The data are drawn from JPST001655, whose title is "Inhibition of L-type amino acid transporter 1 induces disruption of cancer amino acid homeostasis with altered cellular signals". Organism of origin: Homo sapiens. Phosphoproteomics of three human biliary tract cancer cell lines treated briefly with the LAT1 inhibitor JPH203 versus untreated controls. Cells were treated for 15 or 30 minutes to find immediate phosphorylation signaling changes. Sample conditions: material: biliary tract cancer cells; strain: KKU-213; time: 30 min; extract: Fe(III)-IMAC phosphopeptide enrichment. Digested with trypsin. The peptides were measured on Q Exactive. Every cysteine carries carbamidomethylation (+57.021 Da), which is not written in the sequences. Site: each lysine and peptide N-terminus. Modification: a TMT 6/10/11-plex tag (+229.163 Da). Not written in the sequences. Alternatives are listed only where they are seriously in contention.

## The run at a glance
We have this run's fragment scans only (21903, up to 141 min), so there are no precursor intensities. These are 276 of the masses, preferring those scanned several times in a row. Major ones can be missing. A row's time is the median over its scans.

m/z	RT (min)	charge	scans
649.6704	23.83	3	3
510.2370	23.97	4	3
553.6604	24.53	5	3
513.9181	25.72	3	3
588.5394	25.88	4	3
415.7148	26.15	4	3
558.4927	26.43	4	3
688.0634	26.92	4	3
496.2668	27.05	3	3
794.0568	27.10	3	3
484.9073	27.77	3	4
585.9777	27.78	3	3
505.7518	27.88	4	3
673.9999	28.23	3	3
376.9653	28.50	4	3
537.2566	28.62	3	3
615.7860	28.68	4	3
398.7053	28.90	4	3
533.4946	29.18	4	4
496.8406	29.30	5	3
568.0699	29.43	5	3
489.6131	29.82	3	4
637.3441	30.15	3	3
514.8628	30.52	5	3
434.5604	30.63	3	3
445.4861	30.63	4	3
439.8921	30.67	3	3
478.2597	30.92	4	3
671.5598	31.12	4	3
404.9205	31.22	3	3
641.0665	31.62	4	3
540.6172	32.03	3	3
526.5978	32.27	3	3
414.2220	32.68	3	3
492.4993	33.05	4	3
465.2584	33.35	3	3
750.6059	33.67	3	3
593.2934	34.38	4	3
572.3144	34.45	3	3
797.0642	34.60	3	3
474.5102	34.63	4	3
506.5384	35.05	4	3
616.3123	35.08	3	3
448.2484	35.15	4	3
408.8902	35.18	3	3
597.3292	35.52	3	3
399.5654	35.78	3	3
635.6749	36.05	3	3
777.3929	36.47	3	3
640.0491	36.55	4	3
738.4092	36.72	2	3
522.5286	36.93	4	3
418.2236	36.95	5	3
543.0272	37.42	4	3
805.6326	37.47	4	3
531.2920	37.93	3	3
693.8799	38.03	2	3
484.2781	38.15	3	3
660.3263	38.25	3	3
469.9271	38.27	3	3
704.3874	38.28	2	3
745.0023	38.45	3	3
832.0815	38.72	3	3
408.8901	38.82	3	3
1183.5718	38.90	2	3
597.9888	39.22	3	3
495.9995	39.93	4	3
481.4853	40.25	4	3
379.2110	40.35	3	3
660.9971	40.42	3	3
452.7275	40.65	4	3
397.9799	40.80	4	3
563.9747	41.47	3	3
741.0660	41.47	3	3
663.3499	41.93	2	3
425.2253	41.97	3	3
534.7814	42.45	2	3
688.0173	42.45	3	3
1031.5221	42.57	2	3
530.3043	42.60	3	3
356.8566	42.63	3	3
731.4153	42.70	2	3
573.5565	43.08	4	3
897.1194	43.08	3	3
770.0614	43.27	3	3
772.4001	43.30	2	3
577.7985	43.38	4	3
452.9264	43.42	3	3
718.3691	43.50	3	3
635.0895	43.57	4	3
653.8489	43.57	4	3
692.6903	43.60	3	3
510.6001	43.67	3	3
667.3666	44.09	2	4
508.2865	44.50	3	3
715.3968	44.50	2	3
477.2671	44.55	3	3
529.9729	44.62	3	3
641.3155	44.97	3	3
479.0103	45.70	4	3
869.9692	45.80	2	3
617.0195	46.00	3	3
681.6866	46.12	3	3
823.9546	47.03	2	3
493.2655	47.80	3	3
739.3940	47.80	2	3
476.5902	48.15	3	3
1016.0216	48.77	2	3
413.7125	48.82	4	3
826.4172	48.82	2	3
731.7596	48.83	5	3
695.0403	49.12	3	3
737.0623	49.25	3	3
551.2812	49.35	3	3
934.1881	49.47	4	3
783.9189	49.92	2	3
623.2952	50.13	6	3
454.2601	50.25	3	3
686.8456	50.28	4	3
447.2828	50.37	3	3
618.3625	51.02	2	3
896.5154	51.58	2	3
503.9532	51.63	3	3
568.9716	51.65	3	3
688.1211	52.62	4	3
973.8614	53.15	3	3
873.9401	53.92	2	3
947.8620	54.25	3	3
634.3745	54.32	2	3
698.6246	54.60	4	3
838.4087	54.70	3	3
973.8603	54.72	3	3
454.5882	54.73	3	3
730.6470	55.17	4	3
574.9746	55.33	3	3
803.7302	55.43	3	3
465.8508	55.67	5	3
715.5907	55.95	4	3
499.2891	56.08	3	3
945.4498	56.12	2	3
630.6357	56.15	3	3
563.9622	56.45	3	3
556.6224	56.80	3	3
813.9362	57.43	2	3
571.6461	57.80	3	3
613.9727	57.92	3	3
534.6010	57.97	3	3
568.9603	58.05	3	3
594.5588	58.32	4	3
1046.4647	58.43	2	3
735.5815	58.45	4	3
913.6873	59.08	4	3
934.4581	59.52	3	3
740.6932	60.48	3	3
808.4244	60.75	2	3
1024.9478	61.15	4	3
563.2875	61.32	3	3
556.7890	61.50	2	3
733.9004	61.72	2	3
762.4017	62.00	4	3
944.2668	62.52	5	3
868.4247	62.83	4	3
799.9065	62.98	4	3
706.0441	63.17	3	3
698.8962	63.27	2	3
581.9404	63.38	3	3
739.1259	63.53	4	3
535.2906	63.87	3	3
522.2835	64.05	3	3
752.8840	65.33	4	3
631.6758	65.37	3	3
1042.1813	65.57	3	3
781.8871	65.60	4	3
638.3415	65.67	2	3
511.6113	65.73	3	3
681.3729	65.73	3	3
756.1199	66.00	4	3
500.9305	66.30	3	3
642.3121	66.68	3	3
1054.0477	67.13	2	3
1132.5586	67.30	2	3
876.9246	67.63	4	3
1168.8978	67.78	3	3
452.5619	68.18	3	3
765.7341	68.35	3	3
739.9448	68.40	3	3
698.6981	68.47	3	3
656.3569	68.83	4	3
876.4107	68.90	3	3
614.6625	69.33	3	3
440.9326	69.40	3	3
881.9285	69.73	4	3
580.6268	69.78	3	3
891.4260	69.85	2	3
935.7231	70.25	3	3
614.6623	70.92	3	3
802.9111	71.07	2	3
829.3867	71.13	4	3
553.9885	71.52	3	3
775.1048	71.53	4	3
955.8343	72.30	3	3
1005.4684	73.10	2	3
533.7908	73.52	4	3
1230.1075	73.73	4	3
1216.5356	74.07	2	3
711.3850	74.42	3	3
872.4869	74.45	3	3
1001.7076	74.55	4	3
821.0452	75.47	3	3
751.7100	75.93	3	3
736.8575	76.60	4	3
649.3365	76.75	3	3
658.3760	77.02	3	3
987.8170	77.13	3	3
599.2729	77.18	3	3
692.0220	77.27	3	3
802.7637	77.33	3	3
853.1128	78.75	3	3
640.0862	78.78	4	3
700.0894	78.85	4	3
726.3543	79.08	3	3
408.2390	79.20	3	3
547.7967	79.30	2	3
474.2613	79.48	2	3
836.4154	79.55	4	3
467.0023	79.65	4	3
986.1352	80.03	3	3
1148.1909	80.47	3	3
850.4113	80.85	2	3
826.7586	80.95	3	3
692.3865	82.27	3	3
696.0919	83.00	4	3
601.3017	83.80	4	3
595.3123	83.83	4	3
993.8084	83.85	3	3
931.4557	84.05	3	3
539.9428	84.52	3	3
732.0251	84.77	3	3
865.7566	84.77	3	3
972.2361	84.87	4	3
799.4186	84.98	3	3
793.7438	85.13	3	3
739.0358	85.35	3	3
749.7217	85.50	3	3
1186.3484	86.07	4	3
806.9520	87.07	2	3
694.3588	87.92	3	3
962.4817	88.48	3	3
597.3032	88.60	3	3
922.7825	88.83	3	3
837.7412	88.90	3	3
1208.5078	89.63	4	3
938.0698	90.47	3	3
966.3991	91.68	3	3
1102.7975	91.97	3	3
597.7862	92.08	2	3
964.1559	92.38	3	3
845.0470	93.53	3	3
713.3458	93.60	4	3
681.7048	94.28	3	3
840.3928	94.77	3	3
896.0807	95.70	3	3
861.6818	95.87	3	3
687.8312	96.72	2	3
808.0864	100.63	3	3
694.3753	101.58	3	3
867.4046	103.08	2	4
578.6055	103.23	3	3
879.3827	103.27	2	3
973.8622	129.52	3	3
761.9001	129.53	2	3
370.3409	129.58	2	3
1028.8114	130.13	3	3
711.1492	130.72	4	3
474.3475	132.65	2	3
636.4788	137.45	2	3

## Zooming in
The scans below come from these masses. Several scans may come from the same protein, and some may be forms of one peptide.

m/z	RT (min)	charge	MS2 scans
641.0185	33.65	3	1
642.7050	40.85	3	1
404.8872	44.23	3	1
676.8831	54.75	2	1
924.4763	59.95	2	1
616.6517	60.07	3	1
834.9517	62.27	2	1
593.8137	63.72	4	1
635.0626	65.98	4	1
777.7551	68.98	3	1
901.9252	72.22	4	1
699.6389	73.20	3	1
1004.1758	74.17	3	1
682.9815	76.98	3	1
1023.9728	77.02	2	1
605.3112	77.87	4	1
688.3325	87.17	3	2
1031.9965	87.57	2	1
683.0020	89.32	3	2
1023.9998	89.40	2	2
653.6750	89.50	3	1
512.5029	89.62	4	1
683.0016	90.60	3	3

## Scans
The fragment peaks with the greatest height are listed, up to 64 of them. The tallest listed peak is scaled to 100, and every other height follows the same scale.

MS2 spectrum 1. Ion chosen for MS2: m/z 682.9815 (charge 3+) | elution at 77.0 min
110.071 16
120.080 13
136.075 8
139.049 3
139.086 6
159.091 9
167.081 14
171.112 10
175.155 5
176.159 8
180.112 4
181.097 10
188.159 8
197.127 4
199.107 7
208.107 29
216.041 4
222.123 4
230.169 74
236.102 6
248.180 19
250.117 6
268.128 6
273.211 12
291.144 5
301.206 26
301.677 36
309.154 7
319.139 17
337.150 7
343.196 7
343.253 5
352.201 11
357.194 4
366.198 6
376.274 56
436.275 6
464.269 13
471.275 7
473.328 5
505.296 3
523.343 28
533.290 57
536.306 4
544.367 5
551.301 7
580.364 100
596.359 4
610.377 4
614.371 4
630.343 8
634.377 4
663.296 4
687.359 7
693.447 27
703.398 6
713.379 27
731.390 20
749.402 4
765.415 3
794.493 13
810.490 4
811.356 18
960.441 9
What each peak is:
120.080: imm. F
136.075: imm. Y
171.112: int(LG)
181.097: int(PT-H2O)
199.107: int(PT)
230.169: tag ion
273.211: a1
301.206: b1
376.274: y1
436.275: a2
464.269: b2
523.343: y2
533.290: b3-H3PO4
580.364: y3
630.343: b4-H3PO4
693.447: y4
731.390: b5-H3PO4
794.493: y5
811.356: b5-H2O
Suggested sequence: AYS(ph)PTCS(ph)PTLGFK [0.80]; or AYSPT(ph)CS(ph)PTLGFK [0.05]
Same sequence; the site is what is uncertain.
From: Transcription factor Gibbin (AHDC1, Q5TGY3)

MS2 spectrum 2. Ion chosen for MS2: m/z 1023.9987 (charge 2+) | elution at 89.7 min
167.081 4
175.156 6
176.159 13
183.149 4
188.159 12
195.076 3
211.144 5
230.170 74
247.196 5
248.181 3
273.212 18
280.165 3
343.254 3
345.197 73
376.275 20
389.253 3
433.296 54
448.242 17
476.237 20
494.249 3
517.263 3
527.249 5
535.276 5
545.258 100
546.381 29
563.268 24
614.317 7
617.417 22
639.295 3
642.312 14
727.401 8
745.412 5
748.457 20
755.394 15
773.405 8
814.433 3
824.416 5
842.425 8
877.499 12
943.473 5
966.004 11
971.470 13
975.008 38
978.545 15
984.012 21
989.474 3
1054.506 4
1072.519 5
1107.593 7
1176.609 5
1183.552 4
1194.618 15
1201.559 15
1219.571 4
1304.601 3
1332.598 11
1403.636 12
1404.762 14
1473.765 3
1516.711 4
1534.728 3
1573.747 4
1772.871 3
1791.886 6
What each peak is:
183.149: int(PL-CO)
211.144: int(PL)
230.170: tag ion
345.197: b1
376.275: y1
433.296: y2
448.242: a2
476.237: b2
545.258: b3-H3PO4
546.381: y3
617.417: y4
642.312: b4-H3PO4
748.457: y5
755.394: b5-H3PO4
842.425: b6-H3PO4
877.499: y6
971.470: b7-H3PO4
975.008: prec-H3PO4 2+
978.545: y7
1072.519: b8-H3PO4
1107.593: y8
1176.609: y9-H2O
1194.618: y9
1201.559: b9-H3PO4
1332.598: b10-H3PO4
1403.636: b11-H3PO4
1404.762: y11
1516.711: b12-H3PO4
1573.747: b13-H3PO4
Suggested sequence: DMS(ph)PLSETEMALGK [0.95]; or DMSPLS(ph)ETEMALGK [0.05]
Same sequence; the site is what is uncertain.
From: Microtubule-associated protein 4 (MAP4, P27816)

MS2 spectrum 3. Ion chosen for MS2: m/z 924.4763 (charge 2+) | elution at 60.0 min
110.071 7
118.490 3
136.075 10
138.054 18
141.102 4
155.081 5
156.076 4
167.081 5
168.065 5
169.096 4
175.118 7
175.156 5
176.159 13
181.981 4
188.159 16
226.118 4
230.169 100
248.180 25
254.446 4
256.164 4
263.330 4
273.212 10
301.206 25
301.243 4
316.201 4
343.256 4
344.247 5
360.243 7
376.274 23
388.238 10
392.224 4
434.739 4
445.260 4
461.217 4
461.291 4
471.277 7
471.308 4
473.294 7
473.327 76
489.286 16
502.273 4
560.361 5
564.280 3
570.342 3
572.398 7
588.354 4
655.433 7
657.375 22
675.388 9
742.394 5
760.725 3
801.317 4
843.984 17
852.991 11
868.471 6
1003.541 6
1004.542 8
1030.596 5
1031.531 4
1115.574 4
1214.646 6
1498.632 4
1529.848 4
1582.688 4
What each peak is:
136.075: imm. Y
230.169: tag ion
273.212: a1
301.206: b1
360.243: a2
376.274: y1
388.238: b2
461.291: a3
471.277: b3-H2O
473.327: y2
489.286: b3
560.361: a4
570.342: b4-H2O
572.398: y3
588.354: b4
655.433: y4-CH4SO
657.375: b5-H3PO4
868.471: b8-H3PO4
1031.531: b9-H3PO4
Suggested sequence: ASTVS(ph)PGGYM(ox)VPK [0.99]
From: Transcription factor Gibbin (AHDC1, Q5TGY3)

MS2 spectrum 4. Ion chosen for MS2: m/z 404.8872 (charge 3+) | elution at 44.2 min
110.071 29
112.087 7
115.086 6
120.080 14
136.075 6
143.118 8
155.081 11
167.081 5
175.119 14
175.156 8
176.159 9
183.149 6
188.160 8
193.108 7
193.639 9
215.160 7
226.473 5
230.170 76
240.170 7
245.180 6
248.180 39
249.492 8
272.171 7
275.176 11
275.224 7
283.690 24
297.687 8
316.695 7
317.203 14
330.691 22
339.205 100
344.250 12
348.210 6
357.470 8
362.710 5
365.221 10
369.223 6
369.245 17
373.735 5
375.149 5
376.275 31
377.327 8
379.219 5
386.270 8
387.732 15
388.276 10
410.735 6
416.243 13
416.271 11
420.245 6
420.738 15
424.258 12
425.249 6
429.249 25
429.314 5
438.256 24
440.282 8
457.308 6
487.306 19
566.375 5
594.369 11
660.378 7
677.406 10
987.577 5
What each peak is: none
Suggested sequence: unidentified

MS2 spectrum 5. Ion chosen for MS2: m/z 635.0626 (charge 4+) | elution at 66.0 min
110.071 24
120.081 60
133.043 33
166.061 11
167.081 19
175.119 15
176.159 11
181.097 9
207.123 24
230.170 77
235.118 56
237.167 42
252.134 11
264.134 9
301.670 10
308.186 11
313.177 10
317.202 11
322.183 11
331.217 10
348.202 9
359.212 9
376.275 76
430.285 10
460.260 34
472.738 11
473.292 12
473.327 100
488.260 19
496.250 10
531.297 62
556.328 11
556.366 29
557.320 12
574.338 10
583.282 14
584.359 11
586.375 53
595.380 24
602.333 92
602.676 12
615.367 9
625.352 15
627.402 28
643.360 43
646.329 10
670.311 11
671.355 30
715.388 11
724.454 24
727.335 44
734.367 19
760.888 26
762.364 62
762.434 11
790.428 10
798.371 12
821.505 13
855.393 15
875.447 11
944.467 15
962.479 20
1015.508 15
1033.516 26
What each peak is:
110.071: imm. H
133.043: imm. C(cam)
207.123: int(PH-CO)
230.170: tag ion
235.118: int(PH)
237.167: y2 2+
331.217: b1
348.202: int(PHL)
376.275: y1
460.260: b2
473.327: y2
531.297: b3
556.366: y3-H3PO4
574.338: a4
602.333: b4
627.402: y4-H3PO4
724.454: y5-H3PO4
734.367: a5
760.888: b13-H3PO4 2+
762.364: b5
821.505: y6-H3PO4
875.447: b6
944.467: b7-H2O
962.479: b7
1015.508: b8-H2O
1033.516: b8
Suggested sequence: TEAACLSAPHLAS(ph)PPAT(ph)PK [0.98]
From: Transcription factor Gibbin (AHDC1, Q5TGY3)

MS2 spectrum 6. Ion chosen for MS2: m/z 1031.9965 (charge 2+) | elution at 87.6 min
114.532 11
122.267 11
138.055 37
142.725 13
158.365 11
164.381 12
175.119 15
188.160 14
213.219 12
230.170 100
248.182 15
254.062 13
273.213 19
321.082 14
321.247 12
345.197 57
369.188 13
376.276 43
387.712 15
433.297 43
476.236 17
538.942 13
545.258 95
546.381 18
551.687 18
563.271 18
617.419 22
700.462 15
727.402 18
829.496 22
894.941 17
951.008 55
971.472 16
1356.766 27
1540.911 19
What each peak is:
230.170: tag ion
345.197: b1
376.276: y1
433.297: y2
476.236: b2
545.258: b3-H3PO4
546.381: y3
617.419: y4
829.496: y6-CH4SO
971.472: b7-H3PO4
Suggested sequence: DMS(ph)PLSETEM(ox)ALGK [0.40]; or DMSPLS(ph)ETEM(ox)ALGK [0.40]; or DMSPLSET(ph)EM(ox)ALGK [0.15]
Same sequence; the site is what is uncertain.
From: Microtubule-associated protein 4 (MAP4, P27816)

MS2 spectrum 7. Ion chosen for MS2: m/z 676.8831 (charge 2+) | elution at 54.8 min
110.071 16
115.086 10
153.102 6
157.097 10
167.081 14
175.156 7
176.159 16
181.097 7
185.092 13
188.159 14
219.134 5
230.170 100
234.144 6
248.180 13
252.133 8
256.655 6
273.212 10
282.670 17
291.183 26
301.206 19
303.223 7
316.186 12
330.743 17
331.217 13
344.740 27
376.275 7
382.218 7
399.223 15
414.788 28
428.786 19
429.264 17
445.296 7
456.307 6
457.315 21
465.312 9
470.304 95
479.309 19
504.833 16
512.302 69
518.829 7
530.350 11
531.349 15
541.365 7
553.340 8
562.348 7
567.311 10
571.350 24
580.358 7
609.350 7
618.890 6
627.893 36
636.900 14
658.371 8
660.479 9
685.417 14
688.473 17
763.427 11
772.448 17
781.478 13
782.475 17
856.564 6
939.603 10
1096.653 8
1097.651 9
What each peak is:
219.134: y2
230.170: tag ion
303.223: a1
316.186: y3
331.217: b1
399.223: y4-H3PO4
428.786: b4 2+
470.304: b5-H3PO4 2+
518.829: b6-H3PO4 2+
562.348: b7-H3PO4 2+
567.311: y6-H3PO4
627.893: prec-H3PO4 2+
660.479: a2
688.473: b2
856.564: b4
939.603: b5-H3PO4
Suggested sequence: TKPAT(ph)PSL [0.90]
From: Protein bicaudal D homolog 2 (BICD2, Q8TD16)

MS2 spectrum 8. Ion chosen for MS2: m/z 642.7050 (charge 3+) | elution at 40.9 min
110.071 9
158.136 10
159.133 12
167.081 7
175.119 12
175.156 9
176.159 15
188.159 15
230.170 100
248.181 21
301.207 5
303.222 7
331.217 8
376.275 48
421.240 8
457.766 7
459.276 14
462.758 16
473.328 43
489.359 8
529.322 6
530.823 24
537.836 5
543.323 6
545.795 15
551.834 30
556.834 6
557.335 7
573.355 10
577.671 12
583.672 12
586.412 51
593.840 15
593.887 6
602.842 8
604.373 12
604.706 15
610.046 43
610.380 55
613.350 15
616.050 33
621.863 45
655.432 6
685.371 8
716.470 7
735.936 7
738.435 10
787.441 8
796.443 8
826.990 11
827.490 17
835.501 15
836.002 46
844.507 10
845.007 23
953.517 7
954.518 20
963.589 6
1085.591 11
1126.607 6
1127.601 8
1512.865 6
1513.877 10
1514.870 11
What each peak is:
230.170: tag ion
376.275: y1
489.359: y2
543.323: b5-NH3 2+
551.834: b5 2+
556.834: y8-H3PO4 2+
557.335: y8-H3PO4 2+ iso1
586.412: y3
610.046: prec-H3PO4 3+
610.380: prec-H3PO4 3+ iso1
621.863: b7-H3PO4 2+
655.432: y4-H3PO4
716.470: b2
Suggested sequence: KETERAS(ph)PIK [0.99]
From: Microtubule-associated protein 4 (MAP4, P27816)

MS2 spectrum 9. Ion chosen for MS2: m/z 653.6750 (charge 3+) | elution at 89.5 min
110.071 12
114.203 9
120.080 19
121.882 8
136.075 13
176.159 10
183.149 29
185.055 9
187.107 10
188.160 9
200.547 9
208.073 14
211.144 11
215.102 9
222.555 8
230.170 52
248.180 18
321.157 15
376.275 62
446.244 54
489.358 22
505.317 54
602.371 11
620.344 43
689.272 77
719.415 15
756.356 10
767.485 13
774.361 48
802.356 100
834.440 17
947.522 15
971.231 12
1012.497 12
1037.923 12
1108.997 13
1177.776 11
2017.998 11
What each peak is:
136.075: imm. Y
183.149: int(IP-CO)
187.107: int(DV-CO)
211.144: int(IP)
215.102: int(DV)
230.170: tag ion
376.275: y1
446.244: b2
505.317: y2
620.344: y3
689.272: b3
719.415: y4
774.361: a4
802.356: b4
834.440: y5
947.522: y6
1012.497: b6
Suggested sequence: TDY(ph)IPLLDVDEK [0.99]
From: Microtubule-associated protein 4 (MAP4, P27816)

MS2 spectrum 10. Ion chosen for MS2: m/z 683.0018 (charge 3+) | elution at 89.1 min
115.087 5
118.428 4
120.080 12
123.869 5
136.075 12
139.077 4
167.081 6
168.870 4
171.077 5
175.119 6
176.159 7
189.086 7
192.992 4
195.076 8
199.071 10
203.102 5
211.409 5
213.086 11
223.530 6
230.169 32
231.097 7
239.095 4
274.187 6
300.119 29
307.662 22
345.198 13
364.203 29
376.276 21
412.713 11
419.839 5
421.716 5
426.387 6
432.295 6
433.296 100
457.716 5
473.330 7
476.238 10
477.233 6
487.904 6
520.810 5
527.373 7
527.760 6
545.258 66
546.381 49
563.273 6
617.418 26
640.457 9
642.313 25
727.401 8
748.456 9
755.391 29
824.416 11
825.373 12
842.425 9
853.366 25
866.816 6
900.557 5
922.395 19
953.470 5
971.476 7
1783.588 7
Same neutral mass as scan 2, in a different charge state. Recurring here: scan 2's b1, b2, y1, y2, y3, y4 and y5.
What each peak is:
203.102: int(ET-CO)
213.086: int(ET-H2O)
230.169: tag ion
231.097: int(ET)
345.198: b1
376.276: y1
433.296: y2
476.238: b2
545.258: b3-H3PO4
546.381: y3
617.418: y4
642.313: b4-H3PO4
748.456: y5
755.391: b5-H3PO4
825.373: a5
842.425: b6-H3PO4
853.366: b5
922.395: b6-H2O
971.476: b7-H3PO4
Suggested sequence: DMS(ph)PLSETEMALGK [0.99]
From: Microtubule-associated protein 4 (MAP4, P27816)

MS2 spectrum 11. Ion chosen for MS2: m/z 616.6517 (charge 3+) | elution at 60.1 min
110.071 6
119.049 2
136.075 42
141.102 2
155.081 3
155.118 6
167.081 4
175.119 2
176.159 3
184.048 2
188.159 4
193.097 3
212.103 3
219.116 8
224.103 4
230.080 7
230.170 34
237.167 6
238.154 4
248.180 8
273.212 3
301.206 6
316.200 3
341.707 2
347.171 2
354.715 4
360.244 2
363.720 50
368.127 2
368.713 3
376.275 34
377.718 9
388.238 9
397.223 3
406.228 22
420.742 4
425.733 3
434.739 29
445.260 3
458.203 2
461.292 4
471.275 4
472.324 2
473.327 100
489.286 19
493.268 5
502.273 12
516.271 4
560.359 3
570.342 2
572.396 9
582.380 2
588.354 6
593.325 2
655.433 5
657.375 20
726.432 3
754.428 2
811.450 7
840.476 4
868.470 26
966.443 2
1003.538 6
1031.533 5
The same neutral mass as scan 3, at another charge and at about the same time. Shared peaks include that scan's b1, b2, b3, b4, y1, y2 and y3.
What each peak is:
136.075: imm. Y
155.081: int(PG)
212.103: int(PGG)
230.170: tag ion
237.167: y2 2+
273.212: a1
301.206: b1
360.244: a2
368.127: int(GYM(ox))
376.275: y1
388.238: b2
461.292: a3
471.275: b3-H2O
473.327: y2
489.286: b3
560.359: a4
570.342: b4-H2O
572.396: y3
588.354: b4
655.433: y4-CH4SO
657.375: b5-H3PO4
754.428: b6-H3PO4
811.450: b7-H3PO4
868.470: b8-H3PO4
966.443: b8
1031.533: b9-H3PO4
Suggested sequence: ASTVS(ph)PGGYM(ox)VPK [0.99]
From: Transcription factor Gibbin (AHDC1, Q5TGY3)

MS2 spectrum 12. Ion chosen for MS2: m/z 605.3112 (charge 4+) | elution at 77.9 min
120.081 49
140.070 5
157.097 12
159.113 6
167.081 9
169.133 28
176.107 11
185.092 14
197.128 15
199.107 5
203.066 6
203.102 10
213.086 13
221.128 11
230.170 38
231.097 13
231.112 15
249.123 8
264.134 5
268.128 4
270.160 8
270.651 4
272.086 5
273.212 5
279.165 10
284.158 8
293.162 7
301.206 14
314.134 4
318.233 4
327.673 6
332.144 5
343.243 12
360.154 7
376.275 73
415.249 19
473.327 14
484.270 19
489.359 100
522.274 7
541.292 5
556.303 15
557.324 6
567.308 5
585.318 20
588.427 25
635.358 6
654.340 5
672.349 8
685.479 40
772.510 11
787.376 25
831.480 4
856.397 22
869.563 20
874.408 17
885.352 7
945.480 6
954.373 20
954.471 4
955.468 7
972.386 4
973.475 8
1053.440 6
What each peak is:
120.081: imm. F
157.097: int(PS-CO)
167.081: int(PS-H2O)
169.133: int(PV-CO)
185.092: int(PS)
197.128: int(PV)
199.107: int(TP)
203.066: int(SD)
203.102: int(TE-CO)
213.086: int(TE-H2O)
221.128: int(FT-CO)
230.170: tag ion
231.097: int(TE)
231.112: int(FT-H2O)
249.123: int(FT)
273.212: a1
284.158: int(SPV)
301.206: b1
314.134: int(TET-H2O)
332.144: int(TET)
343.243: y4 2+
376.275: y1
415.249: b2
484.270: b3-H3PO4
489.359: y2
585.318: b4-H3PO4
588.427: y3
672.349: b5-H3PO4
685.479: y4
772.510: y5
787.376: b6-H3PO4
869.563: y6
874.408: b7-H3PO4
885.352: b6
954.373: b7-H2O
972.386: b7
973.475: b8-H3PO4
1053.440: b8-H2O
Suggested sequence: ANS(ph)TSDSVFTETPSPVLK [0.90]; or ANST(ph)SDSVFTETPSPVLK [0.10]
Same sequence; the site is what is uncertain.
From: Cdc42 effector protein 3 (CDC42EP3, Q9UKI2)

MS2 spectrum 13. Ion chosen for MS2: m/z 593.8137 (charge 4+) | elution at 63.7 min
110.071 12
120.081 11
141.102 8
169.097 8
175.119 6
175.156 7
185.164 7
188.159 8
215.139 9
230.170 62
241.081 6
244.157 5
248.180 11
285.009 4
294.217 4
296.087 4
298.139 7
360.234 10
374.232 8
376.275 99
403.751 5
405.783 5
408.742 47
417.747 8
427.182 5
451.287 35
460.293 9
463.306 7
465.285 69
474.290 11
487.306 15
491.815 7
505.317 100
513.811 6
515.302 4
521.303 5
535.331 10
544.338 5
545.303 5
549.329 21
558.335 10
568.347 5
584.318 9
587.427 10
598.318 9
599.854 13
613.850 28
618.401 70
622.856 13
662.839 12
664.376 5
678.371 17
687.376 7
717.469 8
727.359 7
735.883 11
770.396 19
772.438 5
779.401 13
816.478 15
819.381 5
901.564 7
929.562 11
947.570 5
What each peak is:
141.102: int(PA-CO)
169.097: int(PA)
230.170: tag ion
244.157: y2-H2O 2+
294.217: b1 2+
298.139: int(PAE)
374.232: b2 2+
376.275: y1
408.742: b3-H3PO4 2+
427.182: int(PAEE)
465.285: b4-H3PO4 2+
487.306: y2-H2O
505.317: y2
513.811: b5-H3PO4 2+
549.329: b6-H3PO4 2+
587.427: b1
598.318: b6 2+
613.850: b7-H3PO4 2+
618.401: y3
662.839: b7 2+
678.371: b8-H3PO4 2+
717.469: y4
727.359: b8 2+
735.883: b9-H3PO4 2+
779.401: b10-H3PO4 2+
816.478: b3-H3PO4
819.381: b10-H2O 2+
929.562: b4-H3PO4
Suggested sequence: KCS(ph)LPAEEDSVLEK [0.99]
From: Microtubule-associated protein 4 (MAP4, P27816)

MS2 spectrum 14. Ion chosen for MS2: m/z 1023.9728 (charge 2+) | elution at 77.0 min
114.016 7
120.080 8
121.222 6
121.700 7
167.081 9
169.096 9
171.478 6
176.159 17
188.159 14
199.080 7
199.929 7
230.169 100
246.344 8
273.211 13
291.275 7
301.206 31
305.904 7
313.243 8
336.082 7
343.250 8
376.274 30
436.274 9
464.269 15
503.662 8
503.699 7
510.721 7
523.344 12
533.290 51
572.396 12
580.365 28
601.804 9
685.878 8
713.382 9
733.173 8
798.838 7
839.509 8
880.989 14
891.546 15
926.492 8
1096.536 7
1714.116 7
What each peak is:
120.080: imm. F
230.169: tag ion
273.211: a1
301.206: b1
376.274: y1
436.274: a2
464.269: b2
523.344: y2
533.290: b3-H3PO4
580.365: y3
891.546: y6
Suggested sequence: AYS(ph)PTCS(ph)PTLGFK [0.80]; or AYS(ph)PT(ph)CSPTLGFK [0.20]
Same sequence; the site is what is uncertain.
From: Transcription factor Gibbin (AHDC1, Q5TGY3)

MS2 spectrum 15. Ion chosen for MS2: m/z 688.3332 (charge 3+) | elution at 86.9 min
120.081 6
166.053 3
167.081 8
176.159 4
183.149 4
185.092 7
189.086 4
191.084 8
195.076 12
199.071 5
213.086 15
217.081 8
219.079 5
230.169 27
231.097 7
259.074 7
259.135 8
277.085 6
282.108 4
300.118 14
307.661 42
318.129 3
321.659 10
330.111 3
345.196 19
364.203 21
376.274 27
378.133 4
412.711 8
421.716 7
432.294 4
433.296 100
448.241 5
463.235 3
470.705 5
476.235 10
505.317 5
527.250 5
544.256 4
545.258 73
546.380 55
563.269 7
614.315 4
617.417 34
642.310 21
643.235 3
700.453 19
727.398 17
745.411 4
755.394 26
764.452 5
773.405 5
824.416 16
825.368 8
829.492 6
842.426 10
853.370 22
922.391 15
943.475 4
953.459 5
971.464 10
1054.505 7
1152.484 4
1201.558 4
Against scan 10, the neutral mass is about 15.99 Da heavier. Shared peaks include that scan's b1, b2, b5, y1, y2, y3 and y4. Moved by the same mass: that scan's y5 to 764.452.
What each peak is:
189.086: int(SE-CO)
191.084: int(M(ox)A-CO)
199.071: int(SE-H2O)
213.086: int(ET-H2O)
217.081: int(SE)
219.079: int(M(ox)A)
230.169: tag ion
231.097: int(ET)
259.074: int(EM(ox)-H2O)
277.085: int(EM(ox))
300.118: int(SET-H2O)
318.129: int(SET)
345.196: b1
376.274: y1
378.133: int(TEM(ox))
433.296: y2
448.241: a2
476.235: b2
545.258: b3-H3PO4
546.380: y3
617.417: y4
642.310: b4-H3PO4
643.235: b3
700.453: y5-CH4SO
755.394: b5-H3PO4
764.452: y5
829.492: y6-CH4SO
842.426: b6-H3PO4
853.370: b5
922.391: b6-H2O
971.464: b7-H3PO4
1152.484: b8-H2O
1201.558: b9-H3PO4
Suggested sequence: DMS(ph)PLSETEM(ox)ALGK [0.99]
From: Microtubule-associated protein 4 (MAP4, P27816)

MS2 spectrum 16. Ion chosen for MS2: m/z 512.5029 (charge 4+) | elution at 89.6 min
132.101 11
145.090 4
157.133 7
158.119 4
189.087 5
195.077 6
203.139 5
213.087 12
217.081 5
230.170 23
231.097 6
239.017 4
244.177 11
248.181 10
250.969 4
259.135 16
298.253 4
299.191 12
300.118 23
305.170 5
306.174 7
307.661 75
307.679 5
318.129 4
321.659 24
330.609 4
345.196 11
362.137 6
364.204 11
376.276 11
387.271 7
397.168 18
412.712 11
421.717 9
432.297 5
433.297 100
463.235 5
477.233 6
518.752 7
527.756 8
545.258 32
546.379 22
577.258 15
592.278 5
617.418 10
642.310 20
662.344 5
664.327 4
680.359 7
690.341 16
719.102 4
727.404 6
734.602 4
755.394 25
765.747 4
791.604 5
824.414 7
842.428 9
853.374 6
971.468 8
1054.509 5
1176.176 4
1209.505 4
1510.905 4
The same neutral mass as scan 2, in a different charge state and at about the same time. The peaks in common include scan 2's b1, y1, y2, y3 and y4.
What each peak is:
230.170: tag ion
300.118: int(SET-H2O)
318.129: int(SET)
345.196: b1
362.137: int(TEM)
376.276: y1
433.297: y2
545.258: b3-H3PO4
546.379: y3
617.418: y4
642.310: b4-H3PO4
755.394: b5-H3PO4
842.428: b6-H3PO4
853.374: b5
971.468: b7-H3PO4
Suggested sequence: DMS(ph)PLSETEMALGK [0.99]
From: Microtubule-associated protein 4 (MAP4, P27816)

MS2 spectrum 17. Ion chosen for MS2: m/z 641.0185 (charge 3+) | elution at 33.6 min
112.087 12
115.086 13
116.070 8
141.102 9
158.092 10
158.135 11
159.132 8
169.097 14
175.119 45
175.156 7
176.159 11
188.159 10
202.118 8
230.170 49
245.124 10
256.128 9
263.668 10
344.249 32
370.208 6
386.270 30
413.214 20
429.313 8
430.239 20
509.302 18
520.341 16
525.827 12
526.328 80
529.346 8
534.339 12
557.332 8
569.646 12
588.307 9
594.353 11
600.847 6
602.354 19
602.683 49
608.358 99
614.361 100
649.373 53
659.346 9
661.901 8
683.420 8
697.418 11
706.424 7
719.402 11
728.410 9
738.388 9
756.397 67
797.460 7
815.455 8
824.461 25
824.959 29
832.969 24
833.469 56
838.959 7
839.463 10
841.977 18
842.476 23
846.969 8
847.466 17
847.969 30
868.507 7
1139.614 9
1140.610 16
What each peak is:
112.087: imm. R-NH3
141.102: int(PA-CO)
158.092: y1-NH3
169.097: int(PA)
175.119: y1
230.170: tag ion
245.124: y2-NH3
256.128: int(PAS)
263.668: b3-H3PO4 2+
386.270: b1
413.214: y4-NH3
429.313: a2
430.239: y4
526.328: b3-H3PO4
534.339: b6-H3PO4 2+
557.332: y9 2+
588.307: y6
600.847: y10 2+
608.358: prec-H3PO4 3+
649.373: y11 2+
659.346: y7
661.901: b9-H3PO4 2+
697.418: b10-H3PO4 2+
719.402: y13-H3PO4 2+
738.388: y8-H2O
756.397: y8
Suggested sequence: RAS(ph)PSKPASAPASR [0.99]
From: Microtubule-associated protein 4 (MAP4, P27816)

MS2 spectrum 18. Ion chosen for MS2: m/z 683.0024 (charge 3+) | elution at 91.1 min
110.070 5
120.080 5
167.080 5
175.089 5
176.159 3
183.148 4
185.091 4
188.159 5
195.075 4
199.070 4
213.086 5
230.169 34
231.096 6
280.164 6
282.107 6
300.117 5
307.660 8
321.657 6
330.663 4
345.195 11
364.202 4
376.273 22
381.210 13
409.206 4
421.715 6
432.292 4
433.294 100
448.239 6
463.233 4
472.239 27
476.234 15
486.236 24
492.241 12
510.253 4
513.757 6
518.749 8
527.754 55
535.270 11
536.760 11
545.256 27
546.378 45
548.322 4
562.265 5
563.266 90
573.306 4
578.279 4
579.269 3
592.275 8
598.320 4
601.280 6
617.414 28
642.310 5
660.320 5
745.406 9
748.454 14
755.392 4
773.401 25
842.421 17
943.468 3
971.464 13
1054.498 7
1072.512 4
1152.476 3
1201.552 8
The same precursor as scan 10, but 2 min later. A modification may sit on another residue here, which would move the fragments between the two sites. Recurring here: scan 10's b1, b2, y1, y2, y3, y4 and y5.
What each peak is:
167.080: int(SP-H2O)
185.091: int(SP)
213.086: int(ET-H2O)
230.169: tag ion
231.096: int(ET)
345.195: b1
376.273: y1
433.294: y2
448.239: a2
476.234: b2
535.270: a3
545.256: b3-H2O
546.378: y3
563.266: b3
617.414: y4
642.310: b4-H2O
660.320: b4
745.406: a5
748.454: y5
755.392: b5-H2O
773.401: b5
842.421: b6-H3PO4
971.464: b7-H3PO4
1072.512: b8-H3PO4
1152.476: b8-H2O
1201.552: b9-H3PO4
Suggested sequence: DMSPLS(ph)ETEMALGK [0.99]
From: Microtubule-associated protein 4 (MAP4, P27816)

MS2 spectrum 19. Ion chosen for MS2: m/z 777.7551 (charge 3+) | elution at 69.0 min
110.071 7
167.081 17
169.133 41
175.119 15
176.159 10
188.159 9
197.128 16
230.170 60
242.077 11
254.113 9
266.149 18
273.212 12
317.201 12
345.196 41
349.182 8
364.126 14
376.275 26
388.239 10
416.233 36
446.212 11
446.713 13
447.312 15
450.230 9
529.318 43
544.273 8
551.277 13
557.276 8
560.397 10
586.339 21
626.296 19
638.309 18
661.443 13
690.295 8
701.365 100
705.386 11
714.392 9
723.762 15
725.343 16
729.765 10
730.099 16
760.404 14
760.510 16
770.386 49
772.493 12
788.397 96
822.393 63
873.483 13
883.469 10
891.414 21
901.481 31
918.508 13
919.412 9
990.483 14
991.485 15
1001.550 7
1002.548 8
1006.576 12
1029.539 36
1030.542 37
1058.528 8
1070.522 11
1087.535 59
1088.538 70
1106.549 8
What each peak is:
230.170: tag ion
317.201: a1
345.196: b1
376.275: y1
447.312: y2
557.276: b3-CH4SO
560.397: y3
661.443: y4
690.295: b4-H3PO4
760.510: y5
772.493: y10 2+
Suggested sequence: DM(ox)ES(ph)PTKLDVTLAK [0.90]
From: Microtubule-associated protein 4 (MAP4, P27816)

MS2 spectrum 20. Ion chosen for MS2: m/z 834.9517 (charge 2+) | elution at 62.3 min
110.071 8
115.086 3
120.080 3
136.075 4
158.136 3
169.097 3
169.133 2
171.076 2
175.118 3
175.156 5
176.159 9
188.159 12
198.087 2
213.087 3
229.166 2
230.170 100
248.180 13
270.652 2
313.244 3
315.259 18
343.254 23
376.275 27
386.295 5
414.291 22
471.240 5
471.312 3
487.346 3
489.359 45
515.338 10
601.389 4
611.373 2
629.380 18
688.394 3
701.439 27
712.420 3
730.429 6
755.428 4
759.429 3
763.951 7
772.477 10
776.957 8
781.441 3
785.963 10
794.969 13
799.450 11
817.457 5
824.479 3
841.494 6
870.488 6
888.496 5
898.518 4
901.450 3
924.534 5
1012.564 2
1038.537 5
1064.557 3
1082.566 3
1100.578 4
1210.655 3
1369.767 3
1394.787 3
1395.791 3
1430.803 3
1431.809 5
What each peak is:
169.097: int(AP)
213.087: int(PD)
230.170: tag ion
315.259: a1
343.254: b1
376.275: y1
386.295: a2
414.291: b2
487.346: a3
489.359: y2
515.338: b3
601.389: a4
611.373: b4-H2O
629.380: b4
701.439: y4
712.420: b5-H2O
730.429: b5
772.477: y5
785.963: prec-H3PO4 2+
799.450: b6-H3PO4
841.494: y6-H3PO4
870.488: b7-H3PO4
1082.566: b9-H3PO4
Suggested sequence: LATNTS(ph)APDLK [0.99]
From: Microtubule-associated protein 4 (MAP4, P27816)

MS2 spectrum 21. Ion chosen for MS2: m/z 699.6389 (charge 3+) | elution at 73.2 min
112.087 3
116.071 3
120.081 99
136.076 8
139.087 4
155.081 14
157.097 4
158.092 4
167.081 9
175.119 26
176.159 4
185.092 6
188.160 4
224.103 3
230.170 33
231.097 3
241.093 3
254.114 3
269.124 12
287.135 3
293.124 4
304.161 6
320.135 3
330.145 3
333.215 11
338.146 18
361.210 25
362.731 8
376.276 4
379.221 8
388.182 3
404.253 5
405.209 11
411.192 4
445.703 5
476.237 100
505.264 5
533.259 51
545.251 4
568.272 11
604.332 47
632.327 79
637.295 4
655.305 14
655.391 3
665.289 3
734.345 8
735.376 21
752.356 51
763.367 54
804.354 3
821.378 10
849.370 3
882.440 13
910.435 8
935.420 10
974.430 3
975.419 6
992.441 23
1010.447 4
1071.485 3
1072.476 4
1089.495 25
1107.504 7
What each peak is:
112.087: imm. R-NH3
120.081: imm. F
136.076: imm. Y
155.081: int(PG)
157.097: int(GV)
158.092: y1-NH3
167.081: int(PS-H2O)
175.119: y1
185.092: int(PS)
230.170: tag ion
231.097: int(TE)
269.124: int(PGN)
287.135: y2-NH3
304.161: y2
333.215: a1
361.210: b1
388.182: y3-NH3
405.209: y3
411.192: y7-H3PO4 2+
476.237: b2
505.264: a3
533.259: b3
545.251: y10-H3PO4 2+
568.272: y4
604.332: a4
632.327: b4
637.295: y5-H2O
655.305: y5
734.345: y6-H2O
735.376: a5
752.356: y6
763.367: b5
821.378: y7-H3PO4
882.440: a6
910.435: b6
935.420: y8-H3PO4
992.441: y9-H3PO4
1089.495: y10-H3PO4
Suggested sequence: MN(deam)GVMFPGNS(ph)PSYTER [0.90]
From: Serine/threonine-protein phosphatase 4 regulatory subunit 2 (PPP4R2, Q9NY27)

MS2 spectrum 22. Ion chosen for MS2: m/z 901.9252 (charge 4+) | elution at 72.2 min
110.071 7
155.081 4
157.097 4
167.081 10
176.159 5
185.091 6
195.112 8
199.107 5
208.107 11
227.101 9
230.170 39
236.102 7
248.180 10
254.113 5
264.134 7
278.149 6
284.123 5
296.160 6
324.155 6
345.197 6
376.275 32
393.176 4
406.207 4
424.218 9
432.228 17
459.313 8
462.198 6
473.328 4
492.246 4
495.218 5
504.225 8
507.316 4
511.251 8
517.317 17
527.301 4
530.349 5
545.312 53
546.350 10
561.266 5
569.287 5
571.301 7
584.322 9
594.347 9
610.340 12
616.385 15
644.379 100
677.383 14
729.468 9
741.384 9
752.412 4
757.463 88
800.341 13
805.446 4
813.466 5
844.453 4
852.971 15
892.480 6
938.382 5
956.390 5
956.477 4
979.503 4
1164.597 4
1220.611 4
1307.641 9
What each peak is:
155.081: int(GP)
157.097: int(SP-CO)
167.081: int(SP-H2O)
185.091: int(SP)
195.112: int(PP)
199.107: int(PE-CO)
227.101: int(PE)
230.170: tag ion
324.155: int(PPE)
345.197: b1
376.275: y1
432.228: b2
507.316: y2
517.317: a3
527.301: b3-H2O
545.312: b3
594.347: y3
616.385: a4
644.379: b4
677.383: y4-CH4SO
729.468: a5
741.384: y4
757.463: b5
805.446: y5-CH4SO
892.480: y6-CH4SO
956.477: y6
979.503: y7-CH4SO
1220.611: y10-CH4SO
1307.641: y11-CH4SO
Suggested sequence: DSLVLPPT(ph)QSSSDSSPPEVSGPSSSQM(ox)SMK at M+1 [0.70]; or DSLVLPPTQSSSDSS(ph)PPEVSGPSSSQMSM(ox)K at M+1 [0.05]
Same sequence; the site is what is uncertain.
From: Zinc finger CCCH domain-containing protein 11A (ZC3H11A, O75152) (or a close relative), if the peptide is right

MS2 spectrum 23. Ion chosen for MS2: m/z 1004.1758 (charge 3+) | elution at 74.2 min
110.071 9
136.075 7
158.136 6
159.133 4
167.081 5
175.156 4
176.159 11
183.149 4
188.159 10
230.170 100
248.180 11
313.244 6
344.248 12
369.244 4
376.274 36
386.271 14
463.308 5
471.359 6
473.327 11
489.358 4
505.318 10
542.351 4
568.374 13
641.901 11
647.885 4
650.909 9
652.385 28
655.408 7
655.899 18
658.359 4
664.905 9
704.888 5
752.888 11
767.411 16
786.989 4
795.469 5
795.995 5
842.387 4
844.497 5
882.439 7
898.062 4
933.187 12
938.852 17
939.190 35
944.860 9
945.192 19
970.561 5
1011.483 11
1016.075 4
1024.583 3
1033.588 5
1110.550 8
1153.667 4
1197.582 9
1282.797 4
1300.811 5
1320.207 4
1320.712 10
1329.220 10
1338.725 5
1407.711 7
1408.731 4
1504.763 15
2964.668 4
What each peak is:
230.170: tag ion
376.274: y1
386.271: b1
471.359: a2
505.318: y2
568.374: b3-H3PO4
652.385: y3
655.408: b4-H3PO4
704.888: b9-H3PO4 2+
752.888: y11 2+
767.411: y4
882.439: y5
1011.483: y6
1110.550: y7
1197.582: y8
1407.711: y10
1504.763: y11
Suggested sequence: RLS(ph)SAS(ph)TGKPPLSVEDDFEK [0.30]; or RLSS(ph)AS(ph)TGKPPLSVEDDFEK [0.20]; or RLS(ph)SAST(ph)GKPPLSVEDDFEK [0.20]; or RLSS(ph)AST(ph)GKPPLSVEDDFEK [0.15]
Same sequence; the site is what is uncertain.
From: Zinc finger CCCH domain-containing protein 11A (ZC3H11A, O75152) (or a close relative)

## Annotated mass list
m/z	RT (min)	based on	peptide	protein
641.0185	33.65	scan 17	RAS(ph)PSKPASAPASR	MAP4
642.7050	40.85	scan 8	KETERAS(ph)PIK	MAP4
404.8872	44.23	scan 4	not assigned	-
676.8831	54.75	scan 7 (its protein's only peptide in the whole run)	TKPAT(ph)PSL	BICD2 (rests on one peptide)
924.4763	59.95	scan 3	ASTVS(ph)PGGYM(ox)VPK	AHDC1
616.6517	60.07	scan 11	ASTVS(ph)PGGYM(ox)VPK	AHDC1
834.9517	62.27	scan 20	LATNTS(ph)APDLK	MAP4
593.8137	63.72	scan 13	KCS(ph)LPAEEDSVLEK	MAP4
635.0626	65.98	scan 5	TEAACLSAPHLAS(ph)PPAT(ph)PK	AHDC1
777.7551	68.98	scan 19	DM(ox)ES(ph)PTKLDVTLAK	MAP4
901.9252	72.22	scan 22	DSLVLPPT(ph)QSSSDSSPPEVSGPSSSQM(ox)SMK at M+1 (uncertain)	ZC3H11A (or a close relative), if the peptide is right
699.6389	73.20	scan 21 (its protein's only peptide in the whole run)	MN(deam)GVMFPGNS(ph)PSYTER	PPP4R2 (rests on one peptide)
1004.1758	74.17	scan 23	RLS(ph)SAS(ph)TGKPPLSVEDDFEK (site uncertain)	ZC3H11A (or a close relative)
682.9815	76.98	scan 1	AYS(ph)PTCS(ph)PTLGFK (site uncertain)	AHDC1
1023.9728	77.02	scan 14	AYS(ph)PTCS(ph)PTLGFK (site uncertain)	AHDC1
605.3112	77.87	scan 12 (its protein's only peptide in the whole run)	ANS(ph)TSDSVFTETPSPVLK (site uncertain)	CDC42EP3 (rests on one peptide)
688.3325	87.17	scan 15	DMS(ph)PLSETEM(ox)ALGK	MAP4
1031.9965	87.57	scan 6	DMS(ph)PLSETEM(ox)ALGK (site uncertain)	MAP4
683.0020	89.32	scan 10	DMS(ph)PLSETEMALGK	MAP4
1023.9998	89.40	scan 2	DMS(ph)PLSETEMALGK (site uncertain)	MAP4
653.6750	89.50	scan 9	TDY(ph)IPLLDVDEK	MAP4
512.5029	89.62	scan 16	DMS(ph)PLSETEMALGK	MAP4
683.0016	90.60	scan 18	DMSPLS(ph)ETEMALGK	MAP4

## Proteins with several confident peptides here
- Scans 1, 3, 5, 11 and 14: 3 peptides of Transcription factor Gibbin (AHDC1, Q5TGY3). These scans cover residues 1060-1072, 1397-1409 and 1495-1513 of its 1603 residues.
- Scans 2, 6, 8, 9, 10, 13, 15, 16, 17, 18, 19 and 20: 7 peptides of Microtubule-associated protein 4 (MAP4, P27816). These scans cover residues 45-56, 277-290, 352-361, 505-518, 634-647, 785-798 and 923-933 of its 1152 residues.